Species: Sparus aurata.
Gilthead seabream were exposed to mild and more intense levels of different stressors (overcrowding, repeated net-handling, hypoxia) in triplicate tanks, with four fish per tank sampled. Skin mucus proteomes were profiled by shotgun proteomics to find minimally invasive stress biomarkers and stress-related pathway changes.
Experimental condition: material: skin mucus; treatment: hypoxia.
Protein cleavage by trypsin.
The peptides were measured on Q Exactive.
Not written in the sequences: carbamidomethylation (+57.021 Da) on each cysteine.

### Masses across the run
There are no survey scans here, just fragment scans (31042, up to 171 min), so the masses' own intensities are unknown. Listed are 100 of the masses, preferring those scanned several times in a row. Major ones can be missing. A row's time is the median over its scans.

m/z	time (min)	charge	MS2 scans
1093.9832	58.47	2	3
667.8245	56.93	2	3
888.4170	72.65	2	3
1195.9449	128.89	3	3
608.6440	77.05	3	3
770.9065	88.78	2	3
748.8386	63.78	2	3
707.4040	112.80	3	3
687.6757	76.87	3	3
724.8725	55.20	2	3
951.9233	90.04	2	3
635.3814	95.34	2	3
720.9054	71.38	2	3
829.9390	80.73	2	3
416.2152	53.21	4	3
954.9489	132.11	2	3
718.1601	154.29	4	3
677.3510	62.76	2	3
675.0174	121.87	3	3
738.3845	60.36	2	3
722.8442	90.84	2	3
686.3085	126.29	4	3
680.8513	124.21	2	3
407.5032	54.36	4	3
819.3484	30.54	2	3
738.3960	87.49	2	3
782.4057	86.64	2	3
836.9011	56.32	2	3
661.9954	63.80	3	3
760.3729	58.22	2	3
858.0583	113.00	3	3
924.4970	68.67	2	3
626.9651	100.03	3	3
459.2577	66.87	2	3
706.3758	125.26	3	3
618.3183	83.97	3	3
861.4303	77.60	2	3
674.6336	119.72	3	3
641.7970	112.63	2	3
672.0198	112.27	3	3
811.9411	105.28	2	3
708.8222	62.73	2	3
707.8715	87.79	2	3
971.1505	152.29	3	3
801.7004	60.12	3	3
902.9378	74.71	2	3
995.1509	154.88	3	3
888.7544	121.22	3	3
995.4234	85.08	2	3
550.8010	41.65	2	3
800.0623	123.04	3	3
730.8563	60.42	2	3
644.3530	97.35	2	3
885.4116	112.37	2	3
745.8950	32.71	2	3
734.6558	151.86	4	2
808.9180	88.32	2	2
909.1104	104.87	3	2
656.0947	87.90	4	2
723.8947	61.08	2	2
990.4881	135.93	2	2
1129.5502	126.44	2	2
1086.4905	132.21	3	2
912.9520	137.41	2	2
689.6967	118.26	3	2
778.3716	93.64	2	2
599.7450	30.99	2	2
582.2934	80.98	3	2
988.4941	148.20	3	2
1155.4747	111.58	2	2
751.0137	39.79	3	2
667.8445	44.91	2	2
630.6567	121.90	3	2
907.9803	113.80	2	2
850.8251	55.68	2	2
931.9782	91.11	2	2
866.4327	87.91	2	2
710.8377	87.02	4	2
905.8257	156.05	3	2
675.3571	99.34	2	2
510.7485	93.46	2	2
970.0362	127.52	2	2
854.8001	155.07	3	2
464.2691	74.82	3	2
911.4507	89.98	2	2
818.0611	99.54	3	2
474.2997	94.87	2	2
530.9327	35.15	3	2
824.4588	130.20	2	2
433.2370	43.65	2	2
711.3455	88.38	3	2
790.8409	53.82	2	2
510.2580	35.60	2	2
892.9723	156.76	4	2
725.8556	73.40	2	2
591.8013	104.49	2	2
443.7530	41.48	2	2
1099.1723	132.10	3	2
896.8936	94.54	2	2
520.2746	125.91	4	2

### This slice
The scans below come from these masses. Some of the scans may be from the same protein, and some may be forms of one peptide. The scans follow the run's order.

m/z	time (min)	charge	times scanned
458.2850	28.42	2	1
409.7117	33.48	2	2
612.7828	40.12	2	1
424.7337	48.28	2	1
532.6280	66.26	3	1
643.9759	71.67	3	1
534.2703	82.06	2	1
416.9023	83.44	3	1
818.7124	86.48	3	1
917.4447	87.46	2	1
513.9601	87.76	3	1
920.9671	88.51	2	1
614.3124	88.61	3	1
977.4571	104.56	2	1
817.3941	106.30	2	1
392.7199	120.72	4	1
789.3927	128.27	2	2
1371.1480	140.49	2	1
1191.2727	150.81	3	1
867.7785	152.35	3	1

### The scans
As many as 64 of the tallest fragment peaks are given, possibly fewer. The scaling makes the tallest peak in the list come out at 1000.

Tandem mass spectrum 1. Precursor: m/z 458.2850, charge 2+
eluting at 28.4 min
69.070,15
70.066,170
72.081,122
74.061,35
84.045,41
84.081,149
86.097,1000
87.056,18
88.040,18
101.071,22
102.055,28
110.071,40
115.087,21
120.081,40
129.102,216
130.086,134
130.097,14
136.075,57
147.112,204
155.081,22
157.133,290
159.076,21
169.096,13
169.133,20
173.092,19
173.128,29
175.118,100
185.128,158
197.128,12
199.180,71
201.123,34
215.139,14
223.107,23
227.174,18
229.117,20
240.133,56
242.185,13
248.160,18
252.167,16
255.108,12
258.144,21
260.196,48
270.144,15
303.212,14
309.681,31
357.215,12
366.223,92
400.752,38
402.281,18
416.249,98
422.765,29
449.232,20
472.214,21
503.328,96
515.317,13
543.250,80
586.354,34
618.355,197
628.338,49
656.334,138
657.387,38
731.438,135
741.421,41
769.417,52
First choice: ALIDTVKR
Conf.: very high, 99%
Other contenders: -
From: CARD domain-containing protein (A0A671UWN0)
Fragment matches:
ion	m/z
y1	175.12
y2	303.21
y3	402.28
y4	503.33
y4++	252.17
y5	618.36
y5++	309.68
y6	731.44
y6++	366.22
y7++	422.77
b2	185.13
y6-H2O++	357.22
a2	157.13
int. TV-CO	173.13
int. LI-CO	199.18
int. TV	201.12
int. LI	227.17
int. ID	229.12
imm V	72.08
imm T	74.06
imm K-NH3	84.08
imm L/I	86.10
imm D	88.04
Probably mixed in: DRAEALLK (2+, m/z 458.27): y1 147.11, y2 260.20, b4 472.21, b5 543.25, b6 656.33, b7 769.42

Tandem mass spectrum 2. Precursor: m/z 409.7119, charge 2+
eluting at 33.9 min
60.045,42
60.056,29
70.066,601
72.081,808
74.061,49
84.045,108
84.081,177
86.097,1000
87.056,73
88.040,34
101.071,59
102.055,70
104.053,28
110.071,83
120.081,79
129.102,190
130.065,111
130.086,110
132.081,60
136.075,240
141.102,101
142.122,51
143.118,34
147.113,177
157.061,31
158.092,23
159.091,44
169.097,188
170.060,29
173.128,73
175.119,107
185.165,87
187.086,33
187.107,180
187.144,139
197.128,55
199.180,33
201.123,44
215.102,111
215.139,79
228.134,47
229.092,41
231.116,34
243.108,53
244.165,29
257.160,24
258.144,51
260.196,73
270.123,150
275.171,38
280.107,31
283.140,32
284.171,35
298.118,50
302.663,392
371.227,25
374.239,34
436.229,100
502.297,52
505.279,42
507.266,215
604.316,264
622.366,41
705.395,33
First choice: VDPANFR
Conf.: high, 95%
Other contenders: -
From: Alpha-2 globin (Q19LH2)
Fragment matches:
ion	m/z
y1	175.12
y3	436.23
y4	507.27
y5	604.32
y5++	302.66
b2	215.10
y1-NH3	158.09
a2	187.11
int. PAN	283.14
imm P	70.07
imm V	72.08
imm N	87.06
imm D	88.04
imm F	120.08

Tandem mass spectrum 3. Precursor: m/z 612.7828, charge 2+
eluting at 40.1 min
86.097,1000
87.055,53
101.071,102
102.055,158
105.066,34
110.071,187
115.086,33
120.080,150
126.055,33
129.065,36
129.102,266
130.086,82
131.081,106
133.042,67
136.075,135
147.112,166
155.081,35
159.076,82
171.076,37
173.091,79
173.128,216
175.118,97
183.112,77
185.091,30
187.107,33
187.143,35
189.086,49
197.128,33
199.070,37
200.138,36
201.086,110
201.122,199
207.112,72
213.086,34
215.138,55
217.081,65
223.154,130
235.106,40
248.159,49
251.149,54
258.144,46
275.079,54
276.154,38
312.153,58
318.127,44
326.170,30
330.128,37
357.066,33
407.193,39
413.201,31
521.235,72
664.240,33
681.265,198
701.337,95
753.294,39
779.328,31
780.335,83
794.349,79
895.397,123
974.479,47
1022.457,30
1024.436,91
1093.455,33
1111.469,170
First choice: ISETICNMEK
Conf.: very high, 99%
Other contenders: -
From: Formin binding protein 1-like (FNBP1L, A0A671VM77)
Fragment matches:
ion	m/z
y1	147.11
y2	276.15
y3	407.19
y4	521.24
y5	681.27
y6	794.35
y7	895.40
y8	1024.44
y9	1111.47
b2	201.12
y1-H2O	129.10
y1-NH3	130.09
y2-H2O	258.14
y5-NH3	664.24
y9-H2O	1093.46
b2-H2O	183.11
b3-H2O	312.15
b4-H2O	413.20
a2	173.13
int. TI-CO	187.14
int. SE-CO	189.09
int. TI-H2O	197.13
int. SE-H2O	199.07
int. TI	215.14
int. SE	217.08
int. CN	275.08
int. SET	318.13
imm L/I	86.10
imm N	87.06
imm E	102.06
imm C(cam)	133.04

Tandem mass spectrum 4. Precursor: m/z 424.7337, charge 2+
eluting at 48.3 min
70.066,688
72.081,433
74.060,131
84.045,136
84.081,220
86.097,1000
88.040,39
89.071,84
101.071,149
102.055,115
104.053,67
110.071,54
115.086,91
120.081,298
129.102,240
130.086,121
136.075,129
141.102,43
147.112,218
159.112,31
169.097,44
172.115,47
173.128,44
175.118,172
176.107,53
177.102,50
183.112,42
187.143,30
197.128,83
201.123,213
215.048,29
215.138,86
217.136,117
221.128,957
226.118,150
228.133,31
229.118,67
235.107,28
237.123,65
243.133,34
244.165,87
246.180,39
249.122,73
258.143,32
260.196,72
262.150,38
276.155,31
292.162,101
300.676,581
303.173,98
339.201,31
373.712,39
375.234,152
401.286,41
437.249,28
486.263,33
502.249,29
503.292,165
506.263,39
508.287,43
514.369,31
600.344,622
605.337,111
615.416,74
First choice: TFPQLSR
Conf.: very high, 98%
Other contenders: -
From: Beta-hexosaminidase (HEXB, A0A671W3X0)
Fragment matches:
ion	m/z
y1	175.12
y2	262.15
y3	375.23
y4	503.29
y5	600.34
y5++	300.68
b2	249.12
y4-NH3	486.26
y5-NH3++	292.16
a1	74.06
a2	221.13
int. LS-CO	173.13
int. LS-H2O	183.11
int. LS	201.12
int. PQ	226.12
int. PQL	339.20
imm P	70.07
imm Q-NH3	84.05
imm L/I	86.10
imm Q	101.07
imm F	120.08

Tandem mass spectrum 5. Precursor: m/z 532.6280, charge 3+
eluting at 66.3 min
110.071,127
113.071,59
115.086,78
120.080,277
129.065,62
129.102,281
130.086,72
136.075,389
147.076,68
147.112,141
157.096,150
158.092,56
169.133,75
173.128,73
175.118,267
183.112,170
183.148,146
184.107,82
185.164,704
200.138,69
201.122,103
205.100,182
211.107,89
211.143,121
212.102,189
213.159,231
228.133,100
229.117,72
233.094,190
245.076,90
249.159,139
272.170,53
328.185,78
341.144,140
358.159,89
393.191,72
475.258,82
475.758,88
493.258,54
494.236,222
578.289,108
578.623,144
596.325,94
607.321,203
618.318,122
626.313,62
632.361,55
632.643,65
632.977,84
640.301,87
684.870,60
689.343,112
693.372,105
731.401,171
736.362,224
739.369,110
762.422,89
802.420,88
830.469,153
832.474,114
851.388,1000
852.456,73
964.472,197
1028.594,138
First choice: LNPNEPVSLDELKK
Conf.: high, 90%
Other contenders: -
From: Acireductone dioxygenase (ADI1, A0A671VV66)
Fragment matches:
ion	m/z
y1	147.11
y5	632.36
y7	832.47
y9	1028.59
y12++	684.87
b2	228.13
y1-H2O	129.10
y1-NH3	130.09
b2-NH3	211.11
a2	200.14

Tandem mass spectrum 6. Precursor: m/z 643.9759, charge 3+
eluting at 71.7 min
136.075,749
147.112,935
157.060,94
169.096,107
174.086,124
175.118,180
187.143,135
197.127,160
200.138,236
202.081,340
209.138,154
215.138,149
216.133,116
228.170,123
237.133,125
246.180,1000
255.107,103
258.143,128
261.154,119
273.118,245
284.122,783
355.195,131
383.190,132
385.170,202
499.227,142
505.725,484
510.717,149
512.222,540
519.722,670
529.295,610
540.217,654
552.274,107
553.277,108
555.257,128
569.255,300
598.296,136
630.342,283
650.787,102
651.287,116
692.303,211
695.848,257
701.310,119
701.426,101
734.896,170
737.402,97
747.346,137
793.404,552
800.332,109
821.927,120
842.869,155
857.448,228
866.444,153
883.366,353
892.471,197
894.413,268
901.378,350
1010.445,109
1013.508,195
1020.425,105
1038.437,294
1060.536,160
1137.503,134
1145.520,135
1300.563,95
First choice: [Gln->pyro-Glu]-QGAYHPYTHVYTPADVK
Conf.: very high, 99%
Other contenders: -
From: Beta-hexosaminidase (HEXB, A0A671W3X0)
Fragment matches:
ion	m/z
y1	147.11
y2	246.18
y5	529.30
y6	630.34
y7	793.40
y8	892.47
y12++	695.85
b5	540.22
b7	800.33
b8	901.38
b9	1038.44
b9++	519.72
b10	1137.50
b10++	569.26
b11	1300.56
b11++	650.79
b12++	701.31
b15++	842.87
y2-H2O	228.17
b8-H2O	883.37
b9-H2O	1020.43
b9-H2O++	510.72
b12-H2O++	692.30
a5	512.22
a9	1010.45
int. PA	169.10
int. HV-CO	209.14
int. HV	237.13
int. PAD	284.12
int. PADV	383.19
int. TPAD	385.17
int. HPYT	499.23
int. PYTHV	598.30
imm Y	136.08
b11++ isotope	651.29

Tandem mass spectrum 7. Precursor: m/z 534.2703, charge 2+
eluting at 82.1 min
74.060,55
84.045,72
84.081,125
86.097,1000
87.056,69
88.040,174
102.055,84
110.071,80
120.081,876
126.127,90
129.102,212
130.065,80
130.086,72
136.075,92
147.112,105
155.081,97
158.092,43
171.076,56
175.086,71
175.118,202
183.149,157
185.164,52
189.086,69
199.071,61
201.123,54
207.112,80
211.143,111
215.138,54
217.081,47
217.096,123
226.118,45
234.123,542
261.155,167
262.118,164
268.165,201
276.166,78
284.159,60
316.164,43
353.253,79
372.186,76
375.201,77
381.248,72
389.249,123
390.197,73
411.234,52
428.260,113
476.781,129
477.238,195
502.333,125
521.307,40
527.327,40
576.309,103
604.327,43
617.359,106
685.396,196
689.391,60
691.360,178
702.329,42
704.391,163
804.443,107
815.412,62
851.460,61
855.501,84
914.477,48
First choice: ESFSDIITR
Conf.: very high, 99%
Other contenders: -
From: ATP-dependent RNA helicase DHX15 (DHX15, A0A671WD52)
Fragment matches:
ion	m/z
y1	175.12
y2	276.17
y3	389.25
y4	502.33
y5	617.36
y6	704.39
y7	851.46
b2	217.08
y1-NH3	158.09
b2-H2O	199.07
a1	102.06
a2	189.09
imm T	74.06
imm E-H2O	84.05
imm L/I	86.10
imm D	88.04
imm F	120.08
Probably mixed in: NFLSTIENK (2+, m/z 533.28): y1 147.11, y2 261.16, b2 262.12, b3 375.20, y3 390.20, y5 604.33, y6 691.36, y7 804.44

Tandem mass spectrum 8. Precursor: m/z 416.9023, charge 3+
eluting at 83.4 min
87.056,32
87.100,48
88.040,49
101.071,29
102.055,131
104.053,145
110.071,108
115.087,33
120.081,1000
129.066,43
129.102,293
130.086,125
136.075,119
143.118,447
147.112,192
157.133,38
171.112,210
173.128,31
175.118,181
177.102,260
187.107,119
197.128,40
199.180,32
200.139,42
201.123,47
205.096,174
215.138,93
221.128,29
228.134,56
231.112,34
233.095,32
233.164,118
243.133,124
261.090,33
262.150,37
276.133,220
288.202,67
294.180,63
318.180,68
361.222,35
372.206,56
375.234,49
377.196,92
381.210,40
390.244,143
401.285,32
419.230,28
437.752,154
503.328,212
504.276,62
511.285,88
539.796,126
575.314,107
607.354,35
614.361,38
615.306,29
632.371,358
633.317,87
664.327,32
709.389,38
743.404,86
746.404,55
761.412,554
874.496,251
First choice: VAGFLEELSRK
Conf.: very high, 99%
Other contenders: -
From: Thimet oligopeptidase (THOP1, A0A671VJU2)
Fragment matches:
ion	m/z
y1	147.11
y3	390.24
y4	503.33
y5	632.37
y6	761.41
y6++	381.21
y7	874.50
y7++	437.75
y8++	511.29
y9++	539.80
y10++	575.31
b2	171.11
b3	228.13
y1-H2O	129.10
y1-NH3	130.09
y5-H2O	614.36
y6-H2O	743.40
y6-H2O++	372.21
a2	143.12
a3	200.14
int. AG-CO	101.07
int. AG	129.07
int. LS-CO	173.13
int. GF-CO	177.10
int. LS	201.12
int. GF	205.10
int. LE-CO	215.14
int. LE	243.13
int. AGF	276.13
int. GFL	318.18
imm E	102.06
imm F	120.08

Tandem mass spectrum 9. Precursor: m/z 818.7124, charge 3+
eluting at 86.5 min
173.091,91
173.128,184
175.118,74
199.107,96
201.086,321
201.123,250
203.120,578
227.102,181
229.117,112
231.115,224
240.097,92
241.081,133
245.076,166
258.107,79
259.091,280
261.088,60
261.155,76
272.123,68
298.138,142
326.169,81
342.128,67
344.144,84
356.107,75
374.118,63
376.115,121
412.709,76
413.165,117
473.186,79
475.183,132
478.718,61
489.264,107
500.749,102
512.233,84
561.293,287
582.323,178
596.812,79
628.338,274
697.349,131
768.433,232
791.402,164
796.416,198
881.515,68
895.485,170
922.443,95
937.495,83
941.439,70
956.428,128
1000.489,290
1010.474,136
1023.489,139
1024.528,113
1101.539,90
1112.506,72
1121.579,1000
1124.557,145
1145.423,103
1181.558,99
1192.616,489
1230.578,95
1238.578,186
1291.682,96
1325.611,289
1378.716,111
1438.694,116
First choice: VMEDVEEDESVAPEVVDSYGKK
Conf.: very high, 99%
Other contenders: -
From: N-acetylneuraminate-9-phosphate synthase (NANS, A0A671UX62)
Fragment matches:
ion	m/z
y5	582.32
y6	697.35
y7	796.42
y8	895.49
y9	1024.53
y10	1121.58
y10++	561.29
y11	1192.62
y11++	596.81
y12	1291.68
y13	1378.72
y20++	1112.51
b2	231.12
b4	475.18
b10-H2O	1145.42
a2	203.12
int. APE	298.14
int. PEV	326.17
int. EDV	344.14
int. EED-H2O	356.11
int. EED	374.12
int. MED	376.12
int. EDVE	473.19

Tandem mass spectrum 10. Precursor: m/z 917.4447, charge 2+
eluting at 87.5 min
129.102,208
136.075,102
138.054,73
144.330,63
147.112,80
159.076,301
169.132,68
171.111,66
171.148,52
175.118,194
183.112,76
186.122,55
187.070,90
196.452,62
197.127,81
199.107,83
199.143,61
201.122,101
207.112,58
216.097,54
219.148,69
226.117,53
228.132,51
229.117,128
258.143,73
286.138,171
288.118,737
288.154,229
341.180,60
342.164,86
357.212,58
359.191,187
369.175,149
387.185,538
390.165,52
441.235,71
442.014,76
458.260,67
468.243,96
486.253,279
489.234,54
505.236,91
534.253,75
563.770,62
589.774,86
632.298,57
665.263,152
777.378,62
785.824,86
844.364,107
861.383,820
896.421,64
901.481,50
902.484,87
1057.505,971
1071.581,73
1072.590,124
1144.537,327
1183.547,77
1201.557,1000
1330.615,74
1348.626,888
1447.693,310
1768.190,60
First choice: TGEVVFGSPVPVCSENR
Conf.: very high, 99%
Other contenders: -
From: Thimet oligopeptidase (THOP1, A0A671VJU2)
Fragment matches:
ion	m/z
y1	175.12
y4	505.24
y5	665.26
y7	861.38
y9	1057.51
y10	1144.54
y11	1201.56
y12	1348.63
y13	1447.69
b2	159.08
b3	288.12
b4	387.19
b5	486.25
b8	777.38
y7-NH3	844.36
y10-H2O++	563.77
y11-H2O	1183.55
y12-H2O	1330.62
b4-H2O	369.18
b5-H2O	468.24
a4	359.19
a5	458.26
int. PV-CO	169.13
int. VV-CO	171.15
int. GE	187.07
int. PV	197.13
int. VV	199.14
int. EV-CO	201.12
int. EV	229.12
int. GEV	286.14
int. GSPV	341.18

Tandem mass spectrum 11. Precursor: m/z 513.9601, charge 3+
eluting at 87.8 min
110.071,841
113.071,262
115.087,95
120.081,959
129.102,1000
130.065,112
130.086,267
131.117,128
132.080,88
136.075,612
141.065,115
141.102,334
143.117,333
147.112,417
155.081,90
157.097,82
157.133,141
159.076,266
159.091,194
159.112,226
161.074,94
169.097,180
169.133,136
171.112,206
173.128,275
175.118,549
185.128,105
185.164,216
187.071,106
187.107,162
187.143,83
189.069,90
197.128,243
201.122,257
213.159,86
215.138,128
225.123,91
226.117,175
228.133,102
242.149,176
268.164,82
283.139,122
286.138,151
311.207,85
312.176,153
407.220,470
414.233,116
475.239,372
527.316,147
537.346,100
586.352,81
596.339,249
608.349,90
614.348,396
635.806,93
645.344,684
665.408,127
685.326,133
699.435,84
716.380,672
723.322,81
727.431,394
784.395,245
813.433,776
First choice: KGDLISLPAGIYHR
Conf.: very high, 99%
Other contenders: -
From: Acireductone dioxygenase (ADI1, A0A671VV66)
Fragment matches:
ion	m/z
y1	175.12
y2	312.18
y3	475.24
y5	645.34
y6	716.38
y7	813.43
y7++	407.22
b4	414.23
b5	527.32
b6	614.35
b7	727.43
b2-NH3	169.10
b3-H2O	283.14
b6-H2O	596.34
a6	586.35
a7	699.44
int. GI-CO	143.12
int. GI	171.11
int. IS-CO	173.13
int. IS	201.12
int. PAG	226.12
int. AGI	242.15
int. GDL	286.14
imm H	110.07
imm Y	136.08

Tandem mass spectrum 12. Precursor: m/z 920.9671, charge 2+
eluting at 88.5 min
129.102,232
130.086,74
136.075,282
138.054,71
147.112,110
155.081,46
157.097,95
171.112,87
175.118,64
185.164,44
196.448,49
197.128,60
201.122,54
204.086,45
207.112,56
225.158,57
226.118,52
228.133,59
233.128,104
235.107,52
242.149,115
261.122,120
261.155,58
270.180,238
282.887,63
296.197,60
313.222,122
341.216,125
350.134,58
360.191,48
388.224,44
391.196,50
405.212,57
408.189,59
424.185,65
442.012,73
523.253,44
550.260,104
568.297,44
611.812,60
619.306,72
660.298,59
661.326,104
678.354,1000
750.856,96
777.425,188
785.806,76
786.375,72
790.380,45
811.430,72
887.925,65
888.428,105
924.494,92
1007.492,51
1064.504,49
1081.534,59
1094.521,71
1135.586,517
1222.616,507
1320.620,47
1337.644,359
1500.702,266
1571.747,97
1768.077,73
First choice: VGLAYDSPNFVPYRDK
Conf.: very high, 99%
Other contenders: -
From: Prostaglandin D2 synthase a (ptgdsa, A0A671W9T9)
Fragment matches:
ion	m/z
y1	147.11
y5	678.35
y6	777.43
y7	924.49
y9	1135.59
y9++	568.30
y10	1222.62
y10++	611.81
y11	1337.64
y12	1500.70
y12++	750.86
y13	1571.75
y13++	786.38
b2	157.10
b3	270.18
b4	341.22
b6	619.31
b10	1064.50
y1-NH3	130.09
y5-NH3	661.33
y11-NH3	1320.62
a2	129.10
a4	313.22
int. GL	171.11
int. VP	197.13
int. AY-CO	207.11
int. PY-CO	233.13
int. AY	235.11
int. GLA	242.15
int. PY	261.12
int. AYD	350.13
int. VPY	360.19
int. GLAY	405.21
imm Y	136.08

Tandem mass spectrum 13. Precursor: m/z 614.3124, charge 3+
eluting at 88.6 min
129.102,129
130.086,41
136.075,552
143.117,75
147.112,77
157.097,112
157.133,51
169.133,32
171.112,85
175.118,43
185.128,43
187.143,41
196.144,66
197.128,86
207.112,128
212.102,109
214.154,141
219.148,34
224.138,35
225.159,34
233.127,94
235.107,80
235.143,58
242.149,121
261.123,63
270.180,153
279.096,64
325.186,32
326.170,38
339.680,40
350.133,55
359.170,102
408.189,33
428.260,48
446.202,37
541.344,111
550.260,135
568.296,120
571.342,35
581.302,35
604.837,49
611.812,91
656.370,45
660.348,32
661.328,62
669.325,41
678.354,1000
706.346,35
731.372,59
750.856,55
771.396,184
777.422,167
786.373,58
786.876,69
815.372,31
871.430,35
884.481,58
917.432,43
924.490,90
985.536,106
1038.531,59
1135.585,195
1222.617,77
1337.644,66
Same neutral mass as scan 12, in a different charge state and at about the same time. Recurring here: scan 12's y7, y9, y9++, y10, y10++, y11, y12++ and y13++.
First choice: VGLAYDSPNFVPYRDK
Conf.: very high, 99%
Other contenders: -
From: Prostaglandin D2 synthase a (ptgdsa, A0A671W9T9)
Fragment matches:
ion	m/z
y1	147.11
y4	581.30
y5	678.35
y5++	339.68
y6	777.42
y7	924.49
y8	1038.53
y9	1135.59
y9++	568.30
y10	1222.62
y10++	611.81
y11	1337.64
y11++	669.33
y12++	750.86
y13++	786.37
y15++	871.43
b2	157.10
b3	270.18
b9	917.43
y1-NH3	130.09
y5-H2O	660.35
y5-NH3	661.33
a2	129.10
int. GL-CO	143.12
int. LA-CO	157.13
int. VP-CO	169.13
int. GL	171.11
int. LA	185.13
int. VP	197.13
int. AY-CO	207.11
int. PN	212.10
int. PY-CO	233.13
int. AY	235.11
int. GLA	242.15
int. PY	261.12
int. YD	279.10
int. AYD	350.13
int. PNF	359.17
int. SPNF	446.20
imm Y	136.08
y13++ isotope	786.88

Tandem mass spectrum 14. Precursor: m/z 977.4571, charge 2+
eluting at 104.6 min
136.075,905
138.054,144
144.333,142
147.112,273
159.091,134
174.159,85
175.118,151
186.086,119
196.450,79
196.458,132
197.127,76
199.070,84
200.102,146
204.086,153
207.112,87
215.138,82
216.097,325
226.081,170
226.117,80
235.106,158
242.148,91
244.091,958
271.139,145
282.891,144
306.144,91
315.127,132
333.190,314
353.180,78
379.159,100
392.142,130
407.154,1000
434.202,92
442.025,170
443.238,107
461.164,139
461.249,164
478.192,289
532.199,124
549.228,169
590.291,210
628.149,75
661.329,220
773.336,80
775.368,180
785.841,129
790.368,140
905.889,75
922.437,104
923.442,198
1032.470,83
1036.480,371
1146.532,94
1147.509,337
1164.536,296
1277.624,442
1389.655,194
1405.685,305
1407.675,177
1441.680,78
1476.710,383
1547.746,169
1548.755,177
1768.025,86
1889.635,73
First choice: NEYAAQLQNFNAEQWK
Conf.: very high, 99%
Other contenders: -
From: Formin binding protein 1-like (FNBP1L, A0A671VM77)
Fragment matches:
ion	m/z
y1	147.11
y2	333.19
y3	461.25
y4	590.29
y5	661.33
y6	775.37
y7	922.44
y8	1036.48
y9	1164.54
y10	1277.62
y11	1405.69
y12	1476.71
y13	1547.75
b2	244.09
b3	407.15
b4	478.19
b5	549.23
b7	790.37
b9	1032.47
y3-H2O	443.24
y9-H2O	1146.53
y9-NH3	1147.51
b2-H2O	226.08
b4-NH3	461.16
b5-NH3	532.20
b7-NH3	773.34
a2	216.10
a3	379.16
int. NA	186.09
int. AQ	200.10
int. YA-CO	207.11
int. YA	235.11
int. QL	242.15
int. AAQ	271.14
int. YAA	306.14
int. NAE	315.13
int. YAAQ	434.20
imm Y	136.08
imm W	159.09
y13 isotope	1548.76

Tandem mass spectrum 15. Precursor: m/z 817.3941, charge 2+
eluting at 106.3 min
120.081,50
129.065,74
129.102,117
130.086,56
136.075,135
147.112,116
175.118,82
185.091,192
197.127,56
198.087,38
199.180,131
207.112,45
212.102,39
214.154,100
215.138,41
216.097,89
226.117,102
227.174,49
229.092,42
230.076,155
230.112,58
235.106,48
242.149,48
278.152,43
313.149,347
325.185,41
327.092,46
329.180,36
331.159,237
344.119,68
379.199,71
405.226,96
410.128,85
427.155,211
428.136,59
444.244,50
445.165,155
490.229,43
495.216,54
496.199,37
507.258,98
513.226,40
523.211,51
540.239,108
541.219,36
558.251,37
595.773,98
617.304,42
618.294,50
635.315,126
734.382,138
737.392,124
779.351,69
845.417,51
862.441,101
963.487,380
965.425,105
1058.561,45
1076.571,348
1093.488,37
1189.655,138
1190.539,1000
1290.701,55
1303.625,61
First choice: TTQIPQWCVDMVR
Conf.: very high, 99%
Other contenders: -
From: ATP-dependent RNA helicase DHX15 (DHX15, A0A671WD52)
Fragment matches:
ion	m/z
y1	175.12
y3	405.23
y6	779.35
y7	965.43
y8	1093.49
y9	1190.54
y9++	595.77
y10	1303.63
b3	331.16
b4	444.24
b2-H2O	185.09
b3-H2O	313.15

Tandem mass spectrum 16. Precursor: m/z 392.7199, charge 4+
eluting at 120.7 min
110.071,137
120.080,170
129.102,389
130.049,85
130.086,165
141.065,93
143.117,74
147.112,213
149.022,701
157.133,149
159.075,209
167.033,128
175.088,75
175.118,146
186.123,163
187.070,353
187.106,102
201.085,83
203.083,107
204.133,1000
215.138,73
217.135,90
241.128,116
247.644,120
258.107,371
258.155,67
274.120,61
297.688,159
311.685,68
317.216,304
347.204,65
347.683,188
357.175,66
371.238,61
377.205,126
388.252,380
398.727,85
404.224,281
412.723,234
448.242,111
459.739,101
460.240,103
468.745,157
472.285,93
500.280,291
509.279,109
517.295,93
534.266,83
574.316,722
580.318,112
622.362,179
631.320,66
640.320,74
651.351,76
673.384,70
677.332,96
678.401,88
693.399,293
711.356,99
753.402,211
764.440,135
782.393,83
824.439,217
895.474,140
First choice: KHGSVIMAAVGEAIGK
Conf.: very high, 99%
Other contenders: -
From: Alpha-2 globin (Q19LH2)
Fragment matches:
ion	m/z
y1	147.11
y2	204.13
y3	317.22
y4	388.25
y5	517.30
y6	574.32
y7	673.38
b5	509.28
b6	622.36
b6++	311.69
b7	753.40
b7++	377.21
b8	824.44
b8++	412.72
b9	895.47
b9++	448.24
y1-H2O	129.10
y1-NH3	130.09
y2-H2O	186.12
y2-NH3	187.11
int. GE-CO	159.08
int. MA-CO	175.09
int. GE	187.07
int. EA	201.09
int. MA	203.08
int. GEA	258.11
int. MAA	274.12
int. AVGE	357.18
imm H	110.07

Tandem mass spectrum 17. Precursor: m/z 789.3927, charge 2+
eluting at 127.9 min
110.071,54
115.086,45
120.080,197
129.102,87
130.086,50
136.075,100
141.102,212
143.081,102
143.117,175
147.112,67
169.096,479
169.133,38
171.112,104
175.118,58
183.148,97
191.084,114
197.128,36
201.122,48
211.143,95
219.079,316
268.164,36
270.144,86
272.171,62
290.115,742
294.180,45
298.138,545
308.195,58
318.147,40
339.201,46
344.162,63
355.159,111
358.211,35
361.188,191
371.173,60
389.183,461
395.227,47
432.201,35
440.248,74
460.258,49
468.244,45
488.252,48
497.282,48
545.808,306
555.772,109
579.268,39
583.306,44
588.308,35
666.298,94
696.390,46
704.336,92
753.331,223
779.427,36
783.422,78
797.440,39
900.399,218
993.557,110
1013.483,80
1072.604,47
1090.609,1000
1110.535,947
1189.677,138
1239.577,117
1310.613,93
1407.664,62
First choice: GIPAEPLFSSFCPR
Conf.: very high, 99%
Other contenders: -
From: Beta-hexosaminidase (HEXB, A0A671W3X0)
Fragment matches:
ion	m/z
y1	175.12
y2	272.17
y3	432.20
y4	579.27
y5	666.30
y6	753.33
y7	900.40
y8	1013.48
y9	1110.54
y9++	555.77
y10	1239.58
y11	1310.61
y12	1407.66
y12++	704.34
b2	171.11
b3	268.16
b4	339.20
b5	468.24
a2	143.12
a5	440.25
int. PAE	298.14
int. PLF	358.21
imm F	120.08
Probably mixed in: SMAVVPPISLSTTFK (2+, m/z 789.43): y1 147.11, b2 219.08, b3 290.12, y2 294.18, b4 389.18, y3 395.23, b5 488.25, y5 583.31, y6 696.39, y7 783.42, y9 993.56, y10 1090.61, y11 1189.68

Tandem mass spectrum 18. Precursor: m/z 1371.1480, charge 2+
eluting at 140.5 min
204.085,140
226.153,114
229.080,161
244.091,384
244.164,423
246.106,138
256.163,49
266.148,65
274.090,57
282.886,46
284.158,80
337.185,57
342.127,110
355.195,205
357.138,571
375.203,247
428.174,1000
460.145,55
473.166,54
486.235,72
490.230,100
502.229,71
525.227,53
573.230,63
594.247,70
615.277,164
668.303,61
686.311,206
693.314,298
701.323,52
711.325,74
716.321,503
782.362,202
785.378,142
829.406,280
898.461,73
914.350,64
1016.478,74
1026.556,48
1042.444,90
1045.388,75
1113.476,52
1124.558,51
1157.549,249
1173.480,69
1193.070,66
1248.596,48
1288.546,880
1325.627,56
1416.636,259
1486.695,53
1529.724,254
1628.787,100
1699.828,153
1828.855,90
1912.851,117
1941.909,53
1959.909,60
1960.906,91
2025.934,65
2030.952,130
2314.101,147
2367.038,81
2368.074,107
First choice: [Acetyl]-ADQAPSVAMEAVLKPSCDLPEDMPK
Conf.: very high, 99%
Other contenders: -
From: deoxyhypusine synthase (DHPS, A0A671WRM8)
Fragment matches:
ion	m/z
y2	244.16
y3	375.20
y4	490.23
y6	716.32
y7	829.41
y11	1288.55
y12	1416.64
y13	1529.72
y14	1628.79
y15	1699.83
y16	1828.86
y17	1959.91
y18	2030.95
y21	2314.10
y21++	1157.55
y22++	1193.07
b2	229.08
b3	357.14
b4	428.17
b5	525.23
b7	711.33
b8	782.36
b10	1042.44
b11	1113.48
b13	1325.63
b18	1912.85
b19	2025.93
y2-H2O	226.15
y10-H2O	1173.48
y17-H2O	1941.91
y23-NH3++	1248.60
b6-H2O	594.25
b7-H2O	693.31
int. DQ	244.09
int. PSV-H2O	266.15
int. PSV	284.16
int. PED	342.13
int. APSV	355.20
int. PSCD	460.15
int. PEDM	473.17
int. PSVAM	486.24
int. PSCDL	573.23
int. PSVAME	615.28
y17 isotope	1960.91

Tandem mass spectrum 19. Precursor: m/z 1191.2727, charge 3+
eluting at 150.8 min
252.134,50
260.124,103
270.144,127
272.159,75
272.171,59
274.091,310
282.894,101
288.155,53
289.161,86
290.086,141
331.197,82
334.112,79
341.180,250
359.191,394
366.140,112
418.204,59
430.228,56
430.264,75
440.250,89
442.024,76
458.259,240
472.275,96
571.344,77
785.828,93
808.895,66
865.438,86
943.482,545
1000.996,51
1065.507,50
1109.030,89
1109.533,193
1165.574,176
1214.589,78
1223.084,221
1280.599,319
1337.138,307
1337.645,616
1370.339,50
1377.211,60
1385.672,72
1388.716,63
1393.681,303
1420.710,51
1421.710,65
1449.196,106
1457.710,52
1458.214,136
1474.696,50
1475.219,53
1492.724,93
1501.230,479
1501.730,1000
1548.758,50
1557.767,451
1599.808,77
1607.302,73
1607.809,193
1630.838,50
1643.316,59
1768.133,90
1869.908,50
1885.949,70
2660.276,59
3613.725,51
First choice: VSTAVISQLLDDLSEDGVLNDLERESILEENR
Conf.: very high, 99%
Other contenders: -
From: CARD domain-containing protein (A0A671UWN0)
Fragment matches:
ion	m/z
y2	289.16
y3	418.20
y13++	808.90
y14++	865.44
y16	1885.95
y16++	943.48
y17++	1001.00
y18++	1065.51
y19++	1109.03
y20++	1165.57
y21++	1223.08
y22++	1280.60
y23++	1337.14
y24++	1393.68
y25++	1457.71
y26++	1501.23
y27++	1557.77
y28++	1607.30
b3	288.16
b4	359.19
b5	458.26
b6	571.34
y25-NH3++	1449.20
y26-NH3++	1492.72
y27-H2O++	1548.76
b3-H2O	270.14
b4-H2O	341.18
b5-H2O	440.25
a4	331.20
a5	430.26
int. STA	260.12
int. TAV	272.16
y19++ isotope	1109.53
y23++ isotope	1337.65
y25++ isotope	1458.21
y26++ isotope	1501.73
y28++ isotope	1607.81

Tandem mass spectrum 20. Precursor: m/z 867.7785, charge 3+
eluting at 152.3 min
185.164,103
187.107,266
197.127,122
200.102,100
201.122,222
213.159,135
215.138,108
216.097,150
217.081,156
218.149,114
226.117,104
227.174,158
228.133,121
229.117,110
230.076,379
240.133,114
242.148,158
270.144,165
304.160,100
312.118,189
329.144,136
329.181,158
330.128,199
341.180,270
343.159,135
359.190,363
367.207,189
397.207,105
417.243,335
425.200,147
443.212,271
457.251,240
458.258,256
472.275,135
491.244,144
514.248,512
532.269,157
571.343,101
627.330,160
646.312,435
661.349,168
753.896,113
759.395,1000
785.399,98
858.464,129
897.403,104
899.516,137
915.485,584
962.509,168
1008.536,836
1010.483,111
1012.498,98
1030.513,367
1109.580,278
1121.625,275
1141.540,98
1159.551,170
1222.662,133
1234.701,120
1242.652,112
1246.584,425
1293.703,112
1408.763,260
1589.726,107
Relative to scan 19, the neutral mass is about 970.48 Da lighter. Shared peaks include that scan's b4, b5 and b6. Moved by the same mass: that scan's y16 to 915.49 (y8 here).
First choice: VSTAVISQLLDDLSEDGVLNDLER
Conf.: very high, 99%
Other contenders: -
From: CARD domain-containing protein (A0A671UWN0)
Fragment matches:
ion	m/z
y2	304.16
y3	417.24
y4	532.27
y5	646.31
y6	759.40
y7	858.46
y8	915.49
y9	1030.51
y10	1159.55
y11	1246.58
y14	1589.73
b2	187.11
b4	359.19
b5	458.26
b6	571.34
b9	899.52
b12	1242.65
y9-H2O	1012.50
y10-H2O	1141.54
b3-H2O	270.14
b4-H2O	341.18
int. VI-CO	185.16
int. IS	201.12
int. VI	213.16
int. SQ	216.10
int. SE	217.08
int. LL	227.17
int. LN	228.13
int. LD	229.12
int. ND	230.08
int. QL	242.15
int. ISQ	329.18
int. LND	343.16

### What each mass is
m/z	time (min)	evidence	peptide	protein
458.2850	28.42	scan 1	ALIDTVKR	CARD domain-containing protein (A0A671UWN0)
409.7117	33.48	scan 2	VDPANFR	Alpha-2 globin (Q19LH2)
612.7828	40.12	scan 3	ISETICNMEK	FNBP1L
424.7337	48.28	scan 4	TFPQLSR	HEXB
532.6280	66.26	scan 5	LNPNEPVSLDELKK	ADI1
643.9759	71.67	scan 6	[Gln->pyro-Glu]-QGAYHPYTHVYTPADVK	HEXB
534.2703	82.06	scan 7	ESFSDIITR	DHX15
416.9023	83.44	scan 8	VAGFLEELSRK	THOP1
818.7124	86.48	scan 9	VMEDVEEDESVAPEVVDSYGKK	NANS
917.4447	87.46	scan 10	TGEVVFGSPVPVCSENR	THOP1
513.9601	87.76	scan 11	KGDLISLPAGIYHR	ADI1
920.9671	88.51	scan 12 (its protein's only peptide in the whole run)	VGLAYDSPNFVPYRDK	ptgdsa (rests on one peptide)
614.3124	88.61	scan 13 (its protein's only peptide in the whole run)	VGLAYDSPNFVPYRDK	ptgdsa (rests on one peptide)
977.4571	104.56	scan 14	NEYAAQLQNFNAEQWK	FNBP1L
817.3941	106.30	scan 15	TTQIPQWCVDMVR	DHX15
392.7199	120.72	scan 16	KHGSVIMAAVGEAIGK	Alpha-2 globin (Q19LH2)
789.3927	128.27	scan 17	GIPAEPLFSSFCPR	HEXB
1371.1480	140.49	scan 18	[Acetyl]-ADQAPSVAMEAVLKPSCDLPEDMPK	DHPS
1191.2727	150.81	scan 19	VSTAVISQLLDDLSEDGVLNDLERESILEENR	CARD domain-containing protein (A0A671UWN0)
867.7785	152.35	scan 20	VSTAVISQLLDDLSEDGVLNDLER	CARD domain-containing protein (A0A671UWN0)

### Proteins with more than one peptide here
- Scans 1, 19 and 20: 3 peptides of CARD domain-containing protein (A0A671UWN0). These scans cover residues 17-48 and 56-63 of its 95 residues.
- Scans 2 and 16: 2 peptides of Alpha-2 globin (Q19LH2). These scans cover residues 59-74 and 95-101 of its 143 residues.
- Scans 3 and 14: 2 peptides of Formin binding protein 1-like (FNBP1L, A0A671VM77). These scans cover residues 186-201 and 462-471 of its 629 residues.
- Scans 4, 6 and 17: 3 peptides of Beta-hexosaminidase (HEXB, A0A671W3X0). These scans cover residues 245-268 and 538-551 of its 556 residues.
- Scans 5 and 11: 2 peptides of Acireductone dioxygenase (ADI1, A0A671VV66). These scans cover residues 21-34 and 122-135 of its 205 residues.
- Scans 7 and 15: 2 peptides of ATP-dependent RNA helicase DHX15 (DHX15, A0A671WD52). These scans cover residues 111-119 and 134-146 of its 762 residues.
- Scans 8 and 10: 2 peptides of Thimet oligopeptidase (THOP1, A0A671VJU2). These scans cover residues 38-54 and 321-331 of its 719 residues.